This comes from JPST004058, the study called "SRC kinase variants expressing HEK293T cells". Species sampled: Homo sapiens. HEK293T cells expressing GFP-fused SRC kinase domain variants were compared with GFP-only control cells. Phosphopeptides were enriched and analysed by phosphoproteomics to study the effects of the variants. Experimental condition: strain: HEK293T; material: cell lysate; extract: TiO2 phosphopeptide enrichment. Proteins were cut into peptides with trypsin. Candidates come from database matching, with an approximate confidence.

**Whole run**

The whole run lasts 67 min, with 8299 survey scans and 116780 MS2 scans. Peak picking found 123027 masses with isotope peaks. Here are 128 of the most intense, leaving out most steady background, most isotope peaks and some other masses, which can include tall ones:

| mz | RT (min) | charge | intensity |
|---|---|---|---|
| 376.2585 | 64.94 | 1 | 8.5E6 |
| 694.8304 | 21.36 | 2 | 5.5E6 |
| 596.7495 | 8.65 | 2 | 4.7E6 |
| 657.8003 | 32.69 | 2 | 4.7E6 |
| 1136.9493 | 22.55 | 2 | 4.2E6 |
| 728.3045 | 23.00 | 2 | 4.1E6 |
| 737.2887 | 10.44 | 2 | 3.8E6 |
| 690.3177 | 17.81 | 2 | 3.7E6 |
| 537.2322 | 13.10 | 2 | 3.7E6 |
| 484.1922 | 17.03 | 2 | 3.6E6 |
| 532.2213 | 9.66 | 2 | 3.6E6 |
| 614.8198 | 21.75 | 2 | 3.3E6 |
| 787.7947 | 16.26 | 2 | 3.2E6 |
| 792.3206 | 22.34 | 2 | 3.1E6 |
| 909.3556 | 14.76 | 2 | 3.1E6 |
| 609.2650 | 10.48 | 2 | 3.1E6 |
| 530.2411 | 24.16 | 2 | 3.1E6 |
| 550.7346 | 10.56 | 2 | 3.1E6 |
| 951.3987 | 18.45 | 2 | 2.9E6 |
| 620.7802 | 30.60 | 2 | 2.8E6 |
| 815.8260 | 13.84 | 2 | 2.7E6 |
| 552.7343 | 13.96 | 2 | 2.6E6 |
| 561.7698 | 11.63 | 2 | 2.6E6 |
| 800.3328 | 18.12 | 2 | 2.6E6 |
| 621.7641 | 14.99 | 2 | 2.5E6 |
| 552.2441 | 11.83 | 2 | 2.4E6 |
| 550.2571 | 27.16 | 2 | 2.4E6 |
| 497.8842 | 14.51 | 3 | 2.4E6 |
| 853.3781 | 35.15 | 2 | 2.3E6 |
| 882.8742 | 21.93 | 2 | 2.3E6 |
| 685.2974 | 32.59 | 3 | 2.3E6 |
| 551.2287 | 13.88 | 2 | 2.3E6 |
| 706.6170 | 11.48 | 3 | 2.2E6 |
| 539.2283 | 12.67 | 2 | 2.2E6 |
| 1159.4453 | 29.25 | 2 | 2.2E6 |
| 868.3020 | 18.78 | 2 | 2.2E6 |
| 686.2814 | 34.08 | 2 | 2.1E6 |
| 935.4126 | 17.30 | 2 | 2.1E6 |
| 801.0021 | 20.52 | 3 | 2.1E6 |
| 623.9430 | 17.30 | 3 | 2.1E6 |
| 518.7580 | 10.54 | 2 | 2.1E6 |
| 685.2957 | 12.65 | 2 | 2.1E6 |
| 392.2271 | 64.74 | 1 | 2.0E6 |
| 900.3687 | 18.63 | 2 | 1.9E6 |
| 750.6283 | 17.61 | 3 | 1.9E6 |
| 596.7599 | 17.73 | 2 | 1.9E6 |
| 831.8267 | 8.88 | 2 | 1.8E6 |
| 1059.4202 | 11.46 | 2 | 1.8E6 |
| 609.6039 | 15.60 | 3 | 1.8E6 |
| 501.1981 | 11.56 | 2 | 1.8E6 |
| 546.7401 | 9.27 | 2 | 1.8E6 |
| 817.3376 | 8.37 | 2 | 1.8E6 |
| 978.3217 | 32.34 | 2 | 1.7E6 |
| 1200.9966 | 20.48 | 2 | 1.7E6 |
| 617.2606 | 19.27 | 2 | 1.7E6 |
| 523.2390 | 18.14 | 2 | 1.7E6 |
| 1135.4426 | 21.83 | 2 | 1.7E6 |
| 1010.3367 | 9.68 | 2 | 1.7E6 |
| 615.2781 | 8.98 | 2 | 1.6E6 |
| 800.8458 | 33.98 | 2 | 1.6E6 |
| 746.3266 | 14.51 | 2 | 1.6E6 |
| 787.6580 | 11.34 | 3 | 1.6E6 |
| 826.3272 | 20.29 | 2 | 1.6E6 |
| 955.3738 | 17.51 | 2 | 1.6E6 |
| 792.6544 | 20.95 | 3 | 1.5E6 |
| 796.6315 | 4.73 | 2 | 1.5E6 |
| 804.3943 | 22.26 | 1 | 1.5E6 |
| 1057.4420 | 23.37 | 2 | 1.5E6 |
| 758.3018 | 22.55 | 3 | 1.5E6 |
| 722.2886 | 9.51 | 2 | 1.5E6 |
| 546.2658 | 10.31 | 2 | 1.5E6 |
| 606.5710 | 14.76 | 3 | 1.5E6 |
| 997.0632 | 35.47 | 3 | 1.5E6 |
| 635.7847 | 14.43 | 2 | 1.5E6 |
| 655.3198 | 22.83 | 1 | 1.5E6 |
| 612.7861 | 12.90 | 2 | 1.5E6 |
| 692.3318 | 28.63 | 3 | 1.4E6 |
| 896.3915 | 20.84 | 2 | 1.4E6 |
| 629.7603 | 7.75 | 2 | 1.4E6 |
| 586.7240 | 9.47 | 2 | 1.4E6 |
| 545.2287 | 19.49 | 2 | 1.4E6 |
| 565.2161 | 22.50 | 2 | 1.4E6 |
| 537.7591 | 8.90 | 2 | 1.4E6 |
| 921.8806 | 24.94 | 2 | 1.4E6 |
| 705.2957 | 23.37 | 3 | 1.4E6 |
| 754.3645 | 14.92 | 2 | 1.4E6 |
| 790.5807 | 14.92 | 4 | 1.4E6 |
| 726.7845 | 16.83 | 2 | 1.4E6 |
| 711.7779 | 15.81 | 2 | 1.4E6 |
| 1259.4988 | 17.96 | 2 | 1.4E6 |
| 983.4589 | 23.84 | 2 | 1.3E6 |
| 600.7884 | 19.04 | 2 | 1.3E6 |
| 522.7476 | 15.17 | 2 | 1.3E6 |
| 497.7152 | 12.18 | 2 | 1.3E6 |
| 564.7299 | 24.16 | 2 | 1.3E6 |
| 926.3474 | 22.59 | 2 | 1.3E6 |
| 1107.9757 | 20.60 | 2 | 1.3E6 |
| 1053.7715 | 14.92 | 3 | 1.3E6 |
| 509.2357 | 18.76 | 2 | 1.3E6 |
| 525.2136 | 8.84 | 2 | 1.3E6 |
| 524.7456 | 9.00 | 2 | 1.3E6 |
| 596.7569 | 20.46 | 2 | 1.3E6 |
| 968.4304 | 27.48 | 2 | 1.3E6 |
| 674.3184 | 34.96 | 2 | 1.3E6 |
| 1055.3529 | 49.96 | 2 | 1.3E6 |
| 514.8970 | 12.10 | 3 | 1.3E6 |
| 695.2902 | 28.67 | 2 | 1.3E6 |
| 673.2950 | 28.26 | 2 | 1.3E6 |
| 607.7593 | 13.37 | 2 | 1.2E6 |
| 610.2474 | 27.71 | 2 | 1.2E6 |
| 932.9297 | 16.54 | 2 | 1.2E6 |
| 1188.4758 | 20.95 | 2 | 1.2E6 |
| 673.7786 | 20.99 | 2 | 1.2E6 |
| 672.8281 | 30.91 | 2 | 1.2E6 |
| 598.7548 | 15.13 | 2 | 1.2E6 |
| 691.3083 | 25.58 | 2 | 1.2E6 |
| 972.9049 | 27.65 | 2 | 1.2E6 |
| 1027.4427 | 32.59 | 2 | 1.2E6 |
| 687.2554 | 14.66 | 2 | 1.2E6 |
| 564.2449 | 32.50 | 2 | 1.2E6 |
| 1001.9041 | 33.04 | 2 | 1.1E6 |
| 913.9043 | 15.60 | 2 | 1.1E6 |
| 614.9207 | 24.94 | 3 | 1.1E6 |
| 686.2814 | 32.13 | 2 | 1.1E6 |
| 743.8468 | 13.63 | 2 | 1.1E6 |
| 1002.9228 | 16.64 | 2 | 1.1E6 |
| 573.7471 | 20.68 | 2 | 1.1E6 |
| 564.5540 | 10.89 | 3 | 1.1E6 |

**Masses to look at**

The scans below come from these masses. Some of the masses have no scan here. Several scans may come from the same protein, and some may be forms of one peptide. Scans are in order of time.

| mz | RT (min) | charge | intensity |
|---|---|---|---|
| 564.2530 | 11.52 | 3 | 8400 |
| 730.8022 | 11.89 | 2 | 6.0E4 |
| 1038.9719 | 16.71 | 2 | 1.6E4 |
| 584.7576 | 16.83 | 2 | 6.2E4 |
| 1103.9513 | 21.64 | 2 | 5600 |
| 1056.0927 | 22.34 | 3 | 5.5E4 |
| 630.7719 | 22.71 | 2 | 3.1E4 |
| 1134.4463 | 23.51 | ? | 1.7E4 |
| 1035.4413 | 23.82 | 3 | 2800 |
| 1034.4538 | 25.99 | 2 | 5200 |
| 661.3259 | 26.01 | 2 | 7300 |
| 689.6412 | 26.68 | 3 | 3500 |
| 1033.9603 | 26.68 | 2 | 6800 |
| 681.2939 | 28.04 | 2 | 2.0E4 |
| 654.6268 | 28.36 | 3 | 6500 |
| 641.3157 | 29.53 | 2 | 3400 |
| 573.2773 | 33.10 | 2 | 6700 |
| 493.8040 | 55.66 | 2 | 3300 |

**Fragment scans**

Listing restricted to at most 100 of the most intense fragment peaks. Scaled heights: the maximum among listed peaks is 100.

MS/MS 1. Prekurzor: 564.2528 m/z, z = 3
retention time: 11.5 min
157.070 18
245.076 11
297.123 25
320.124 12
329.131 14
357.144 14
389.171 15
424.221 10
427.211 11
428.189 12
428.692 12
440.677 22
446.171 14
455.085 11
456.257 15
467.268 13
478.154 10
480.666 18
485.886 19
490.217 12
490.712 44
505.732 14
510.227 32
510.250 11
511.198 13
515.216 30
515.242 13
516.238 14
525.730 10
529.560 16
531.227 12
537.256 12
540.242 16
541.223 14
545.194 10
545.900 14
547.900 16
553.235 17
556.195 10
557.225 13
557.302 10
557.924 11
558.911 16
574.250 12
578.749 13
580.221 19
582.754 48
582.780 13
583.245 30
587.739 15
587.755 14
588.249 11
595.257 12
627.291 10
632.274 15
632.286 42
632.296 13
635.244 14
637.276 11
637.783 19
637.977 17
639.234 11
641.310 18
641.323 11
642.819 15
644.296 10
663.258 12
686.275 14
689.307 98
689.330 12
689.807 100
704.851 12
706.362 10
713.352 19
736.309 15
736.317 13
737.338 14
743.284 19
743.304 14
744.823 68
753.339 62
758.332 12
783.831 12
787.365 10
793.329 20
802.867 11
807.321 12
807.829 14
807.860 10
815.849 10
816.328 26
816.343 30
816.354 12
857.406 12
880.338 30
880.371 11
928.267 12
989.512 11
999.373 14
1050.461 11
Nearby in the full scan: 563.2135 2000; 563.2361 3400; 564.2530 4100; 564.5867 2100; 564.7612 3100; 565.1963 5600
Proposed peptides:
1. ANQNVNAVHSHY[Phospho]TR, probability 0.99
Assignments: 297.123 -> b_3-NH3 | 320.124 -> y_4-NH3++ | 428.189 -> b_4 | 440.677 -> y_6++ | 490.217 -> y_7++ | 510.227 -> b_5-NH3 | 525.730 -> y_8++ | 582.754 -> y_9++ | 632.286 -> y_10++ | 639.234 -> y_4-NH3 | 641.310 -> b_6 | 689.307 -> y_11++ | 689.807 -> y_11++ M+1 | 743.284 -> y_5 | 744.823 -> y_12-NH3++ | 753.339 -> y_12++ | 880.338 -> y_6 | 1050.461 -> y_8

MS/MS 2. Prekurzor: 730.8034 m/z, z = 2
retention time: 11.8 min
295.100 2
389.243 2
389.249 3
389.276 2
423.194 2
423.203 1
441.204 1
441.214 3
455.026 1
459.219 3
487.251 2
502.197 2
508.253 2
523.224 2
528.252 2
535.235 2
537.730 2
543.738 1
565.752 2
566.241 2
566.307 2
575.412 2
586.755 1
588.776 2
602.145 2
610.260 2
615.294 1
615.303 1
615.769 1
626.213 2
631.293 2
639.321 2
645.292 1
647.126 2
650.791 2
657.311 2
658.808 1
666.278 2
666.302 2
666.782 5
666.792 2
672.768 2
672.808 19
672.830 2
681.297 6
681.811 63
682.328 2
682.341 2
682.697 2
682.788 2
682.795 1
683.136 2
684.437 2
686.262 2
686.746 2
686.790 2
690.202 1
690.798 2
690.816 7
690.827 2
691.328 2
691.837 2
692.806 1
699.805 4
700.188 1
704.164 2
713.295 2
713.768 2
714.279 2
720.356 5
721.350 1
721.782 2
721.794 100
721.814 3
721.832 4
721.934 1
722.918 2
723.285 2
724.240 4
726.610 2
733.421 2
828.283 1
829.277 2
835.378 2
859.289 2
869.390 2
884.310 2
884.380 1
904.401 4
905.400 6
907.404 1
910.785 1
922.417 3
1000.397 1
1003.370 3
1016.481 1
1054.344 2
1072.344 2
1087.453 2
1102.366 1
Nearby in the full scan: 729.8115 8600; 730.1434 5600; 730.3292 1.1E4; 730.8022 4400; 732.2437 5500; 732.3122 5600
Proposed peptides:
1. EGGSKS[Phospho]DSEDITR, probability 0.75
2. EGGS[Phospho]KSDSEDITR, probability 0.25
Assignments for the first candidate: 389.249 -> y_3 | 441.214 -> b_5-H2O | 459.219 -> b_5 | 487.251 -> y_4-NH3 | 588.776 -> y_11-H3PO4++ | 615.303 -> y_5-H2O | 626.213 -> b_6 | 666.278 -> y_12++ | 681.811 -> p-H3PO4++ | 720.356 -> y_6 | 721.794 -> p-H2O++ | 828.283 -> b_8 | 835.378 -> y_7 | 904.401 -> y_8-H3PO4 | 1054.344 -> b_10-H2O | 1072.344 -> b_10 | 1087.453 -> b_11-H3PO4

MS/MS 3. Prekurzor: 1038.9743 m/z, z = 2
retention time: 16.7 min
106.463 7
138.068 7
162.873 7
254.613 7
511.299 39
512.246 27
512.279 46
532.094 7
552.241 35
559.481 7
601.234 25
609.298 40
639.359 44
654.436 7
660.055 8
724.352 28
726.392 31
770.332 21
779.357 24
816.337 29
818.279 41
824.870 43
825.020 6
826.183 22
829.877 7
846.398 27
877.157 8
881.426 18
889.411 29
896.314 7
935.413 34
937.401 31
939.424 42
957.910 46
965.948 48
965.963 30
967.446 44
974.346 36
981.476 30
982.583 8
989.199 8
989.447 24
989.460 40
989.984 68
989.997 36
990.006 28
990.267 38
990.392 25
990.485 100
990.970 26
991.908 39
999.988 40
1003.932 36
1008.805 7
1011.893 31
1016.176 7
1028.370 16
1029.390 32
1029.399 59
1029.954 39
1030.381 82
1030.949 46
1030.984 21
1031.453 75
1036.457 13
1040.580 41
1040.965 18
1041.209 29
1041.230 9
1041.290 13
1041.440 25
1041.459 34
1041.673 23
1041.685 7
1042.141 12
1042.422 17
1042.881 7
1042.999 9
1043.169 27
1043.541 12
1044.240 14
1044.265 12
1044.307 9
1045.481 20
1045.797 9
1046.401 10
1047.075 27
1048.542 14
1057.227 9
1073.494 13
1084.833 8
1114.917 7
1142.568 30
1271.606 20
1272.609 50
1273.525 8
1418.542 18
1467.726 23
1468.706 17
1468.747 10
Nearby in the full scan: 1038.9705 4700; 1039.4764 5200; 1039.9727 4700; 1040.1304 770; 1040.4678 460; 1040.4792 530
Proposed peptides:
1. NSVQT[Phospho]PVENSTNSQHQVK, probability 0.65
2. NS[Phospho]VQTPVENSTNSQHQVK, probability 0.20
Assignments for the first candidate: 511.299 -> y_4 | 512.246 -> b_5-H3PO4 | 609.298 -> b_6-H3PO4 | 639.359 -> y_5 | 726.392 -> y_6 | 824.870 -> y_14++ | 989.984 -> p-H3PO4++ | 1029.954 -> p-H2O++ | 1142.568 -> y_10 | 1271.606 -> y_11 | 1467.726 -> y_13

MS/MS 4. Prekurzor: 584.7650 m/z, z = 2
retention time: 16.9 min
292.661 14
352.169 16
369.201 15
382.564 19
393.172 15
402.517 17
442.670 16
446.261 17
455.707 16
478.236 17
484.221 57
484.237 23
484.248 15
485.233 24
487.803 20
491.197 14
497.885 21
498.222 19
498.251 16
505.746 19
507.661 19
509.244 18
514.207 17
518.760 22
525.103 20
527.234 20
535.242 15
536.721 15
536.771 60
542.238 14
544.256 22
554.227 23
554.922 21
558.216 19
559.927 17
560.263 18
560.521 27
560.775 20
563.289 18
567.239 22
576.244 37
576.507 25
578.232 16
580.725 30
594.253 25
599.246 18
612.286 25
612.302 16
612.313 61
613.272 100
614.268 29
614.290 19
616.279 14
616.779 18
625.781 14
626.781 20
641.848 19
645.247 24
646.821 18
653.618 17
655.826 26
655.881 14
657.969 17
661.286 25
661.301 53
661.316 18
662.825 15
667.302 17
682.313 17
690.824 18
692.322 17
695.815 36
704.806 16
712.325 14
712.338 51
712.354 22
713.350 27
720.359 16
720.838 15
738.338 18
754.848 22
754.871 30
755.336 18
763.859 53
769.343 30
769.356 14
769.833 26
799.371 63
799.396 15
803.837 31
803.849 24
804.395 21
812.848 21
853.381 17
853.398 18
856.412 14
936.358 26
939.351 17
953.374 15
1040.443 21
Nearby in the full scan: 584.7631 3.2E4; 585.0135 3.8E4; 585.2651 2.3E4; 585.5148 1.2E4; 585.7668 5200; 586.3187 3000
Proposed peptides: not identified

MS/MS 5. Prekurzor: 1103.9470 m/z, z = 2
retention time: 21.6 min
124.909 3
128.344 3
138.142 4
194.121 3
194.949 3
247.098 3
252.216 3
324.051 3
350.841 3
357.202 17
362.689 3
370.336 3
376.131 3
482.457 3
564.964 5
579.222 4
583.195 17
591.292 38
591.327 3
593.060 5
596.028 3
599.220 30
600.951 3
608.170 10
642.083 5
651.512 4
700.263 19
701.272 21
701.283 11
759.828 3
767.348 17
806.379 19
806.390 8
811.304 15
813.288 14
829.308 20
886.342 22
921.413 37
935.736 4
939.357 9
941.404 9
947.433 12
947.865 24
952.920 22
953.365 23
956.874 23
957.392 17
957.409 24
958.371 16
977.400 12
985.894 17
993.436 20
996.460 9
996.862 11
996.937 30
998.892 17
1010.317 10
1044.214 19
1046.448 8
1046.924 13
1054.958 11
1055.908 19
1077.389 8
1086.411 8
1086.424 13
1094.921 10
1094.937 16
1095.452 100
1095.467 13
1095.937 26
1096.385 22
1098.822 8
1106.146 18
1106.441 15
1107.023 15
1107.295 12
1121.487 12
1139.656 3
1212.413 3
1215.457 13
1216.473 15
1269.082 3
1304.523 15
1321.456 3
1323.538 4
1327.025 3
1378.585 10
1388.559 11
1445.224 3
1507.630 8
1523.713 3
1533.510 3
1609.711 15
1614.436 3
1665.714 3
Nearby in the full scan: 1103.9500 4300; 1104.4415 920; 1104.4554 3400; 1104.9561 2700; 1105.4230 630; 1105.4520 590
Proposed peptides:
1. NVAAY[Phospho]TEQEEADSQGC[Carbamidomethyl]VQK, probability 0.99
Assignments: 591.292 -> y_5 | 599.220 -> b_5 | 700.263 -> b_6 | 806.379 -> y_7 | 811.304 -> b_7-H2O | 829.308 -> b_7 | 921.413 -> y_8 | 939.357 -> b_8-H2O | 953.365 -> y_16-NH3++ | 1046.924 -> y_18++ | 1054.958 -> p-H3PO4++ | 1086.411 -> b_9 | 1094.937 -> p-H2O++ | 1121.487 -> y_10 | 1215.457 -> b_10 | 1378.585 -> y_12 | 1507.630 -> y_13

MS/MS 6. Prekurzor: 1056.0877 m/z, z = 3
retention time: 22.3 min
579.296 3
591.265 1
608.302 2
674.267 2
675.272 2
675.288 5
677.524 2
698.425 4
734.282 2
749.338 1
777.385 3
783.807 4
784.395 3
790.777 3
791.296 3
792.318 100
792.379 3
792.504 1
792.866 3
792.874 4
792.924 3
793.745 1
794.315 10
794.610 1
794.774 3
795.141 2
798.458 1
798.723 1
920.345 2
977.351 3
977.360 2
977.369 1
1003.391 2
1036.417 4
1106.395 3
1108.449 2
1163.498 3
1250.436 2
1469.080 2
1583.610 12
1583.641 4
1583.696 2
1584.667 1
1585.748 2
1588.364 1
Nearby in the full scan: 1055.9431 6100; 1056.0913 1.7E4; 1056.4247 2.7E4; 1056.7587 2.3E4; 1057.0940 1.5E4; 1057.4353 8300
Proposed peptides: no peptide assigned

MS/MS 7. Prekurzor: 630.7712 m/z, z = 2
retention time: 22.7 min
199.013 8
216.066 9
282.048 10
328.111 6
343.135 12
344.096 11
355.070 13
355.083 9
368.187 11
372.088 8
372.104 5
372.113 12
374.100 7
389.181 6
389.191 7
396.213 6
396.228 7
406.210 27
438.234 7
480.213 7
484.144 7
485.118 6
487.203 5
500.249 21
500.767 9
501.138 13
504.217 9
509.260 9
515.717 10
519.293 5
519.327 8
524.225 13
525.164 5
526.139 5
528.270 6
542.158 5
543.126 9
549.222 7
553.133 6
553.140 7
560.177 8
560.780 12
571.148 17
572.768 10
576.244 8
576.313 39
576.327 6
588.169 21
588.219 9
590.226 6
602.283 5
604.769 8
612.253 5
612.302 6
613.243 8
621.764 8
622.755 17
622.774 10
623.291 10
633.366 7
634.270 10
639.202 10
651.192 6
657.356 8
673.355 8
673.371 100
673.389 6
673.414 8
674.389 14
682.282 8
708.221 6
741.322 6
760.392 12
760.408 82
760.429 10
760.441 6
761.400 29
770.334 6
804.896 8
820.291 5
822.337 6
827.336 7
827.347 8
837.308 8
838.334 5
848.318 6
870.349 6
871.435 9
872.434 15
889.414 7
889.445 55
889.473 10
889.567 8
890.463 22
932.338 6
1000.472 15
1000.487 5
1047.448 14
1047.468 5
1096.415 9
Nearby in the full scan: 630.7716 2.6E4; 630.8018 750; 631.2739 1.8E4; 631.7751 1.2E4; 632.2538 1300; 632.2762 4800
Proposed peptides:
1. Y[Phospho]QESPGIQMK, probability 0.99
Assignments: 344.096 -> a_2 | 355.070 -> b_2-NH3 | 372.088 -> b_2 | 389.181 -> y_3-NH3 | 406.210 -> y_3 | 500.249 -> y_9-H2O++ | 501.138 -> b_3 | 509.260 -> y_9++ | 519.293 -> y_4 | 560.177 -> a_4 | 571.148 -> b_4-NH3 | 576.313 -> y_5 | 588.169 -> b_4 | 621.764 -> p-H2O++ | 673.371 -> y_6 | 760.408 -> y_7 | 837.308 -> b_7-H2O | 871.435 -> y_8-H2O | 872.434 -> y_8-NH3 | 889.445 -> y_8 | 1000.472 -> y_9-NH3 | 1096.415 -> b_9-H2O

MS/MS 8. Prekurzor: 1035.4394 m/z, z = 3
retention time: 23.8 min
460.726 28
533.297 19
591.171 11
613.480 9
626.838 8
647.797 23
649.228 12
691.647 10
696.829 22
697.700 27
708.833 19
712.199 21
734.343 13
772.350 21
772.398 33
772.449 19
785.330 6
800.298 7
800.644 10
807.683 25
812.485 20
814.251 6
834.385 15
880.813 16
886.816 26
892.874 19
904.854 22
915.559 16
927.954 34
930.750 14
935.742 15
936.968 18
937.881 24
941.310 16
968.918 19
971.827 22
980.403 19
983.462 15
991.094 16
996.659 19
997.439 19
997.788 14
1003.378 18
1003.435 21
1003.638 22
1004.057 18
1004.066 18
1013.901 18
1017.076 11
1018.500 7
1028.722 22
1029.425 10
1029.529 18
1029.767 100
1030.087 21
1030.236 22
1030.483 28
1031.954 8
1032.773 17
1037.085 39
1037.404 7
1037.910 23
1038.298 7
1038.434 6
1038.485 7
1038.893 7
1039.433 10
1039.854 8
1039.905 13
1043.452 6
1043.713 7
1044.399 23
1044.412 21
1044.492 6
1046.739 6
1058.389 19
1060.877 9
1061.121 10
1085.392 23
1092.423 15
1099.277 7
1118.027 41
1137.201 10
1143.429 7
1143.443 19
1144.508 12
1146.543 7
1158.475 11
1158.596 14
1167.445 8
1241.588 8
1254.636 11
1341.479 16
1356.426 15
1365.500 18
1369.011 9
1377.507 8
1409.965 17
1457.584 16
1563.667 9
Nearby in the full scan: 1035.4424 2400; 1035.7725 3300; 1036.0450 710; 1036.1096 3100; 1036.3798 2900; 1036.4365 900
Proposed peptides:
1. EQDNSES[Phospho]PNGRTS[Phospho]PLVSQNNEQGSTLR, probability 0.20
2. EQDNS[Phospho]ESPNGRTS[Phospho]PLVSQNNEQGSTLR, probability 0.15
3. EQDNSES[Phospho]PNGRTSPLVS[Phospho]QNNEQGSTLR, probability 0.10
4. EQDNS[Phospho]ESPNGRTSPLVS[Phospho]QNNEQGSTLR, probability 0.05
Assignments for the first candidate: 533.297 -> y_5 | 772.398 -> y_7-H2O | 886.816 -> b_15++ | 1018.500 -> y_9 | 1029.425 -> p-H2O+++ | 1029.767 -> p-NH3+++ | 1092.423 -> b_19-NH3++ | 1118.027 -> y_20++ | 1146.543 -> y_10 | 1377.507 -> b_12-H2O

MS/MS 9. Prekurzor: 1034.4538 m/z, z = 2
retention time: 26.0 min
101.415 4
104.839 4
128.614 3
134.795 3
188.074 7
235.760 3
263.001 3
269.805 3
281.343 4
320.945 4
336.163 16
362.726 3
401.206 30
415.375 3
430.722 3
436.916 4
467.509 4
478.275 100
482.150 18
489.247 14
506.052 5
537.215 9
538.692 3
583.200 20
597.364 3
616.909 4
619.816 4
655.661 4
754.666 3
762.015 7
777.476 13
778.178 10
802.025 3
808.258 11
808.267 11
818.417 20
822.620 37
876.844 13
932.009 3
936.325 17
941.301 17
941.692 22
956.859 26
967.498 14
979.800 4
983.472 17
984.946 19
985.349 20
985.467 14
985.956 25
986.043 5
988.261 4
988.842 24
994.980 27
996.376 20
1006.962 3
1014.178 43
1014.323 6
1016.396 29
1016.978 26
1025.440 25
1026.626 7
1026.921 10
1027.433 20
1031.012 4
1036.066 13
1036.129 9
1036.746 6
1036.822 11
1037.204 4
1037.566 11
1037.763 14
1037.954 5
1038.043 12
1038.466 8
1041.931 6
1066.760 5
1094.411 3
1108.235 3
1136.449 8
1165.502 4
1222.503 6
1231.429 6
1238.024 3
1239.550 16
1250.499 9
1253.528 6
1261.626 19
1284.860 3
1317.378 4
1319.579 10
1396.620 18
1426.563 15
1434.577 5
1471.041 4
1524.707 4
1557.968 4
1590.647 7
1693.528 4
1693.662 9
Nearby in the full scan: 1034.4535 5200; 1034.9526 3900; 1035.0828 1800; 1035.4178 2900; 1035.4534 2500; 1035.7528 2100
Proposed peptides: none found

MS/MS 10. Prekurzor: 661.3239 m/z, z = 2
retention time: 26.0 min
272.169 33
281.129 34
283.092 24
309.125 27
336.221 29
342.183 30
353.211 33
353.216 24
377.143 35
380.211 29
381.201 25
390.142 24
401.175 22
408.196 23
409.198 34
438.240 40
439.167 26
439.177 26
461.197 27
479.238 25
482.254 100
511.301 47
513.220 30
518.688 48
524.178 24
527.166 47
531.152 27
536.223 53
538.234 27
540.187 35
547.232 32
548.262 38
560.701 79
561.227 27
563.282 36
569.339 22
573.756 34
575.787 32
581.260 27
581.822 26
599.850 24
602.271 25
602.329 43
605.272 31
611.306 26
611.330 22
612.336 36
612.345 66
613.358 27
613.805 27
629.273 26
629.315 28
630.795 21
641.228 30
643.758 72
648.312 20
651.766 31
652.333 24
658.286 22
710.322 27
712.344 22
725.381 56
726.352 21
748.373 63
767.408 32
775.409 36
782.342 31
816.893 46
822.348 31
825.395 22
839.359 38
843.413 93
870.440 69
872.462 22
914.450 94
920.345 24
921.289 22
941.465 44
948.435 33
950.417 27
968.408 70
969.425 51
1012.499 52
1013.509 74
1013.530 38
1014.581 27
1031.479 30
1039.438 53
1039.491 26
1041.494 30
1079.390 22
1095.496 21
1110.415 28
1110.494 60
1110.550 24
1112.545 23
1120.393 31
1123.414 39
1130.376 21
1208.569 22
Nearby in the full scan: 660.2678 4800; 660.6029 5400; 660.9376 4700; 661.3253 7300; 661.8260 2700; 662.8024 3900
Proposed peptides:
1. GGGHVAQIY[Phospho]AIR, probability 0.90
Assignments: 309.125 -> b_4 | 408.196 -> b_5 | 479.238 -> b_6 | 575.787 -> y_9++ | 602.271 -> y_4 | 612.336 -> p-H3PO4++ | 843.413 -> y_6 | 914.450 -> y_7 | 1013.509 -> y_8

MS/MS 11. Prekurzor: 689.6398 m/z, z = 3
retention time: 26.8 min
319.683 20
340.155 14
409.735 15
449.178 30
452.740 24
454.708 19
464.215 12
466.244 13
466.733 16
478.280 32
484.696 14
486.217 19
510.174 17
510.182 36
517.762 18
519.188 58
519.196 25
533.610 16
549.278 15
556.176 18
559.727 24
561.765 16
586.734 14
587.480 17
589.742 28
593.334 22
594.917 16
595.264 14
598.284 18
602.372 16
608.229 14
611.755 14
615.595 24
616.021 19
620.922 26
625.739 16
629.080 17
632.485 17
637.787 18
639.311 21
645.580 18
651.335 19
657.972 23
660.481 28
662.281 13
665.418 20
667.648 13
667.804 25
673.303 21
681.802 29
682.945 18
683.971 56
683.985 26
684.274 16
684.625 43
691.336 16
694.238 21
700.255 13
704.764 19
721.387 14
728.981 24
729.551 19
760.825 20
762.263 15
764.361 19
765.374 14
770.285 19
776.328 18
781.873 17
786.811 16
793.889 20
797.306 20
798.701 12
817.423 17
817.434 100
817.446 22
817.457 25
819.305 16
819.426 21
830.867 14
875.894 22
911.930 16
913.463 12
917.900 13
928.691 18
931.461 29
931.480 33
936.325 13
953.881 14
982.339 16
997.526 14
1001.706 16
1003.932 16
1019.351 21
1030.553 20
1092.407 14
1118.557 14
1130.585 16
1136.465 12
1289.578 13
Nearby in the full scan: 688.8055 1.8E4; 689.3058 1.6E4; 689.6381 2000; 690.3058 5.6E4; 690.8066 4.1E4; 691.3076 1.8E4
Proposed peptides:
1. HY[Phospho]TGPGDQTVNPQNGFVR, probability 0.85
Assignments: 466.244 -> y_8++ | 478.280 -> y_4 | 510.182 -> b_9-H2O++ | 519.188 -> b_9++ | 559.727 -> b_10-H2O++ | 598.284 -> int PGDQTV | 625.739 -> b_11++ | 683.971 -> p-NH3+++ | 786.811 -> b_14-NH3++ | 817.434 -> y_7 | 931.480 -> y_8 | 936.325 -> b_8 | 1019.351 -> b_9-H2O | 1030.553 -> y_9

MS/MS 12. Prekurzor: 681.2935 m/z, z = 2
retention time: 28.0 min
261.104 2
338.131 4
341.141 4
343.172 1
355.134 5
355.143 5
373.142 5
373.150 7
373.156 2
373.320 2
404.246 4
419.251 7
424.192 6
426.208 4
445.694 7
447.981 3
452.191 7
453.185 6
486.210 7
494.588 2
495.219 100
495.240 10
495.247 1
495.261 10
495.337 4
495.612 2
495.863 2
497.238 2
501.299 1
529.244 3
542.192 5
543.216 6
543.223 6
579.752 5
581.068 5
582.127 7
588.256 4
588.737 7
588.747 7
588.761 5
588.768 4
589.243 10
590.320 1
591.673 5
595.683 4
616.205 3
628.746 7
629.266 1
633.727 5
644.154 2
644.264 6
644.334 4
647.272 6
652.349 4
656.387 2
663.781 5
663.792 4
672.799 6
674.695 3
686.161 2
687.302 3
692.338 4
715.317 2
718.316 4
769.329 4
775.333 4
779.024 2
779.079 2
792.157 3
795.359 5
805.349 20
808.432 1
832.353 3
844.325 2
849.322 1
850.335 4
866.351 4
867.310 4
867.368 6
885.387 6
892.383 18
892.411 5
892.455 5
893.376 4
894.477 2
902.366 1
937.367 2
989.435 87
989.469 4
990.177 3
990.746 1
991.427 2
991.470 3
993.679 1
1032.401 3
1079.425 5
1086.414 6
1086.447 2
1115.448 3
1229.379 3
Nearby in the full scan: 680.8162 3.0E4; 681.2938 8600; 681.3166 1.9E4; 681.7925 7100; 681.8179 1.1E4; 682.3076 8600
Proposed peptides:
1. EGWPSSAY[Phospho]GVTK, probability 0.99
Assignments: 355.143 -> b_3-H2O | 373.150 -> b_3 | 404.246 -> y_4 | 452.191 -> b_4-H2O | 486.210 -> y_9-H2O++ | 495.219 -> y_9++ | 579.752 -> y_10-NH3++ | 588.256 -> y_10++ | 588.761 -> y_10++ M+1 | 629.266 -> y_5-H2O | 644.264 -> b_6 | 647.272 -> y_5 | 715.317 -> b_7 | 718.316 -> y_6 | 805.349 -> y_7 | 892.383 -> y_8 | 989.435 -> y_9

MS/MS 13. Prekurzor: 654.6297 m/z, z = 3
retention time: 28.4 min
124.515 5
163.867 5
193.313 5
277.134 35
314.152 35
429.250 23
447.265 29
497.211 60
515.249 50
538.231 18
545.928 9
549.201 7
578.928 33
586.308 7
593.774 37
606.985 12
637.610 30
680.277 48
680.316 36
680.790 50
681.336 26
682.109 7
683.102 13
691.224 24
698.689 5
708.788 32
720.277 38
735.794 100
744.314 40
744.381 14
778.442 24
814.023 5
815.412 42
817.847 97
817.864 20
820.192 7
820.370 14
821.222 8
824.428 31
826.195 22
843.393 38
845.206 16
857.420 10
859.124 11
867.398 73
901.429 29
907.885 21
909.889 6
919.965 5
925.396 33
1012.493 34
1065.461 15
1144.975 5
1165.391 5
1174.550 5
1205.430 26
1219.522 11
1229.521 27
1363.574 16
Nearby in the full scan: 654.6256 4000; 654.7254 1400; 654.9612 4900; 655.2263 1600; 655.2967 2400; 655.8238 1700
Proposed peptides:
1. LDVFQSY[Phospho]QSATHEQTK, probability 0.90
Assignments: 515.249 -> y_9++ | 680.277 -> y_11++ | 735.794 -> y_12-NH3++ | 744.314 -> y_12++ | 817.847 -> y_13++ | 901.429 -> y_8 | 1219.522 -> b_10

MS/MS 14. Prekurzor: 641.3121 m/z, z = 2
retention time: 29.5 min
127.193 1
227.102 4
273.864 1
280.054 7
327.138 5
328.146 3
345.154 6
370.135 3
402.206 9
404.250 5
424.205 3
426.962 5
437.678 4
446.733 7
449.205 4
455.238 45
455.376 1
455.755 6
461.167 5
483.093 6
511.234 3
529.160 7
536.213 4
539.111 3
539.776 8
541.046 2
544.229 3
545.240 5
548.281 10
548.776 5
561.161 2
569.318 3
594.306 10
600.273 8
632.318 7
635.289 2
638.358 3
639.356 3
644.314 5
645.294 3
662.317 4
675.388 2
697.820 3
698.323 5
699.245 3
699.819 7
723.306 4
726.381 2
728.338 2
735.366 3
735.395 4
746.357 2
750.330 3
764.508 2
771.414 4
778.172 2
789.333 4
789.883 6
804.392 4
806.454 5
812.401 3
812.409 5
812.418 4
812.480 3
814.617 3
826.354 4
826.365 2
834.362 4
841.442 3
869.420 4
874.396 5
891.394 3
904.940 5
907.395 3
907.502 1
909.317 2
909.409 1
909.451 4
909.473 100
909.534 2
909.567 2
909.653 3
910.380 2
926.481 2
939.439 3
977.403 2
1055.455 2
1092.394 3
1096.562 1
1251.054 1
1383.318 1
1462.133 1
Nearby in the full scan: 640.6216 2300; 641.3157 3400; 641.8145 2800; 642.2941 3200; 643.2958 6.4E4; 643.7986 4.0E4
Relative to scan 12, this peptide measures about 79.96 Da lighter. The peaks in common include that scan's y_4. Moved by the same mass, divided by the ion's charge: scan 12's y_6 to 638.358, y_8 to 812.418, y_9 to 909.473, y_9++ to 455.238, y_10++ to 548.281.
Proposed peptides:
1. EGWPSSAYGVTK, probability 0.90
Assignments: 345.154 -> a_3 | 404.250 -> y_4 | 446.733 -> y_9-NH3++ | 455.238 -> y_9++ | 548.281 -> y_10++ | 638.358 -> y_6 | 812.418 -> y_8 | 909.473 -> y_9

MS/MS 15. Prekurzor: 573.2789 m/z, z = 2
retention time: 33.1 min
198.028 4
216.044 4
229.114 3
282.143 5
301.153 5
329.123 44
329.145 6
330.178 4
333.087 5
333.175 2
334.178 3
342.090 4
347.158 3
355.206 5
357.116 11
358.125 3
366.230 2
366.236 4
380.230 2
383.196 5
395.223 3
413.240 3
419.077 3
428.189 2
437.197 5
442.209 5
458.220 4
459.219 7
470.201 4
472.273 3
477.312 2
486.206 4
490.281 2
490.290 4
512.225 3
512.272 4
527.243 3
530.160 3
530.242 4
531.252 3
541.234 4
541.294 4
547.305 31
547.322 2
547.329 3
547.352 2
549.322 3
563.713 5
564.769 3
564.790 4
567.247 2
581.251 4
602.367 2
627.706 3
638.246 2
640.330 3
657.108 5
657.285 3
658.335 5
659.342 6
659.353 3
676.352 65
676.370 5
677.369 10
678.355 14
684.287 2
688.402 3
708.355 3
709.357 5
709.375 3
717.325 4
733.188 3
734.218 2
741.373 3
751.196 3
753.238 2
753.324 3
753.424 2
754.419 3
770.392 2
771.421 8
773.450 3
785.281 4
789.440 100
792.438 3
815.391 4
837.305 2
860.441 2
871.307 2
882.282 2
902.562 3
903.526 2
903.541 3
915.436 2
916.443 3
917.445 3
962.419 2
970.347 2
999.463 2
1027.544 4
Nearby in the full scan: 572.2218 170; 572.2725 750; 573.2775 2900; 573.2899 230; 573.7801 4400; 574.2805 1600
Proposed peptides:
1. Y[Phospho]IIEGLTEK, probability 0.95
Assignments: 216.044 -> a_1 | 329.123 -> a_2 | 357.116 -> b_2 | 395.223 -> y_7++ | 413.240 -> int IIEG | 442.209 -> a_3 | 470.201 -> b_3 | 472.273 -> y_4-H2O | 490.290 -> y_4 | 547.305 -> y_5 | 564.769 -> p-NH3++ | 638.246 -> b_5-H2O | 658.335 -> y_6-H2O | 676.352 -> y_6 | 771.421 -> y_7-H2O | 789.440 -> y_7 | 999.463 -> b_8

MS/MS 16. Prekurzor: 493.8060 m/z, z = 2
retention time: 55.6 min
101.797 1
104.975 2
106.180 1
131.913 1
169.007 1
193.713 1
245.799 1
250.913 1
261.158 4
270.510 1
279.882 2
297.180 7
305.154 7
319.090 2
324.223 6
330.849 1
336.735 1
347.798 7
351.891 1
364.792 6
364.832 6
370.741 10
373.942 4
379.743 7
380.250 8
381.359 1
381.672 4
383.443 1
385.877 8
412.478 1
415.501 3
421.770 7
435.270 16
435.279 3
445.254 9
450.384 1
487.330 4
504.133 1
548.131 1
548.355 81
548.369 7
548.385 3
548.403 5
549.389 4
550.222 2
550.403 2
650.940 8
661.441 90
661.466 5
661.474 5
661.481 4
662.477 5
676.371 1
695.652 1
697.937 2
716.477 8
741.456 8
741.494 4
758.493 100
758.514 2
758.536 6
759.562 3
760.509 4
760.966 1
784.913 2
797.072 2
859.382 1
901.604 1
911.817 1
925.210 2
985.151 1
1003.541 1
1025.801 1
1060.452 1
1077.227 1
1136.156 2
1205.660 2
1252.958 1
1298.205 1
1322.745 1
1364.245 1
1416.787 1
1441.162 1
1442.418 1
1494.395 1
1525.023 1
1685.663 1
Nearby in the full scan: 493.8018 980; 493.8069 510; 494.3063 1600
Proposed peptides:
1. DLPLLLFR, probability 0.98
Assignments: 261.158 -> int LF | 379.743 -> y_6++ | 435.270 -> y_3 | 487.330 -> int LLLF | 548.355 -> y_4 | 661.441 -> y_5 | 741.456 -> y_6-NH3 | 758.493 -> y_6

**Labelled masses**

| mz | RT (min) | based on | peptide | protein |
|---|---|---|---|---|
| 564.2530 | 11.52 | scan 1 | ANQNVNAVHSHY[Phospho]TR | JMJD1C |
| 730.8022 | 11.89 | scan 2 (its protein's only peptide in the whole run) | EGGSKS[Phospho]DSEDITR (site uncertain) | MEIS1 (rests on one peptide) |
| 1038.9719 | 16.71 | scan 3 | NSVQT[Phospho]PVENSTNSQHQVK (site uncertain) | DDX20 |
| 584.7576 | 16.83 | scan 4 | no label | - |
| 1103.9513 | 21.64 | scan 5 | NVAAY[Phospho]TEQEEADSQGC[Carbamidomethyl]VQK | GOLGA4 |
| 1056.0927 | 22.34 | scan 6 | no label | - |
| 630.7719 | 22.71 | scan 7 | Y[Phospho]QESPGIQMK | DDX20 |
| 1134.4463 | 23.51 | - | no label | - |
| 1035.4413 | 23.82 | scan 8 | EQDNSES[Phospho]PNGRTS[Phospho]PLVSQNNEQGSTLR (only a guess) | JMJD1C, if the peptide is right |
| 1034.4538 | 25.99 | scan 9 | no label | - |
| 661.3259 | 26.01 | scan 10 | GGGHVAQIY[Phospho]AIR | RPS16 |
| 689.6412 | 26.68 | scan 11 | HY[Phospho]TGPGDQTVNPQNGFVR | DDX20 |
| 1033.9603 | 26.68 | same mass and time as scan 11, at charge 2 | HY[Phospho]TGPGDQTVNPQNGFVR | DDX20 |
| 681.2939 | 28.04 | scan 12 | EGWPSSAY[Phospho]GVTK | CBR1 |
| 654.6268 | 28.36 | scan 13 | LDVFQSY[Phospho]QSATHEQTK | GOLGA4 |
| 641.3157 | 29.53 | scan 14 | EGWPSSAYGVTK | CBR1 |
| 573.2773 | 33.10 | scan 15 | Y[Phospho]IIEGLTEK | INTS10 |
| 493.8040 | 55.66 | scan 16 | DLPLLLFR | PHGDH |

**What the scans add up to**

- Scans 3, 7 and 11: 3 peptides of Probable ATP-dependent RNA helicase DDX20 (DDX20, Q9UHI6). These scans cover residues 548-565, 615-632 and 711-720 of its 824 residues.
- Scans 5 and 13: 2 peptides of Golgin subfamily A member 4 (GOLGA4, Q13439). These scans cover residues 800-815 and 1714-1732 of its 2230 residues.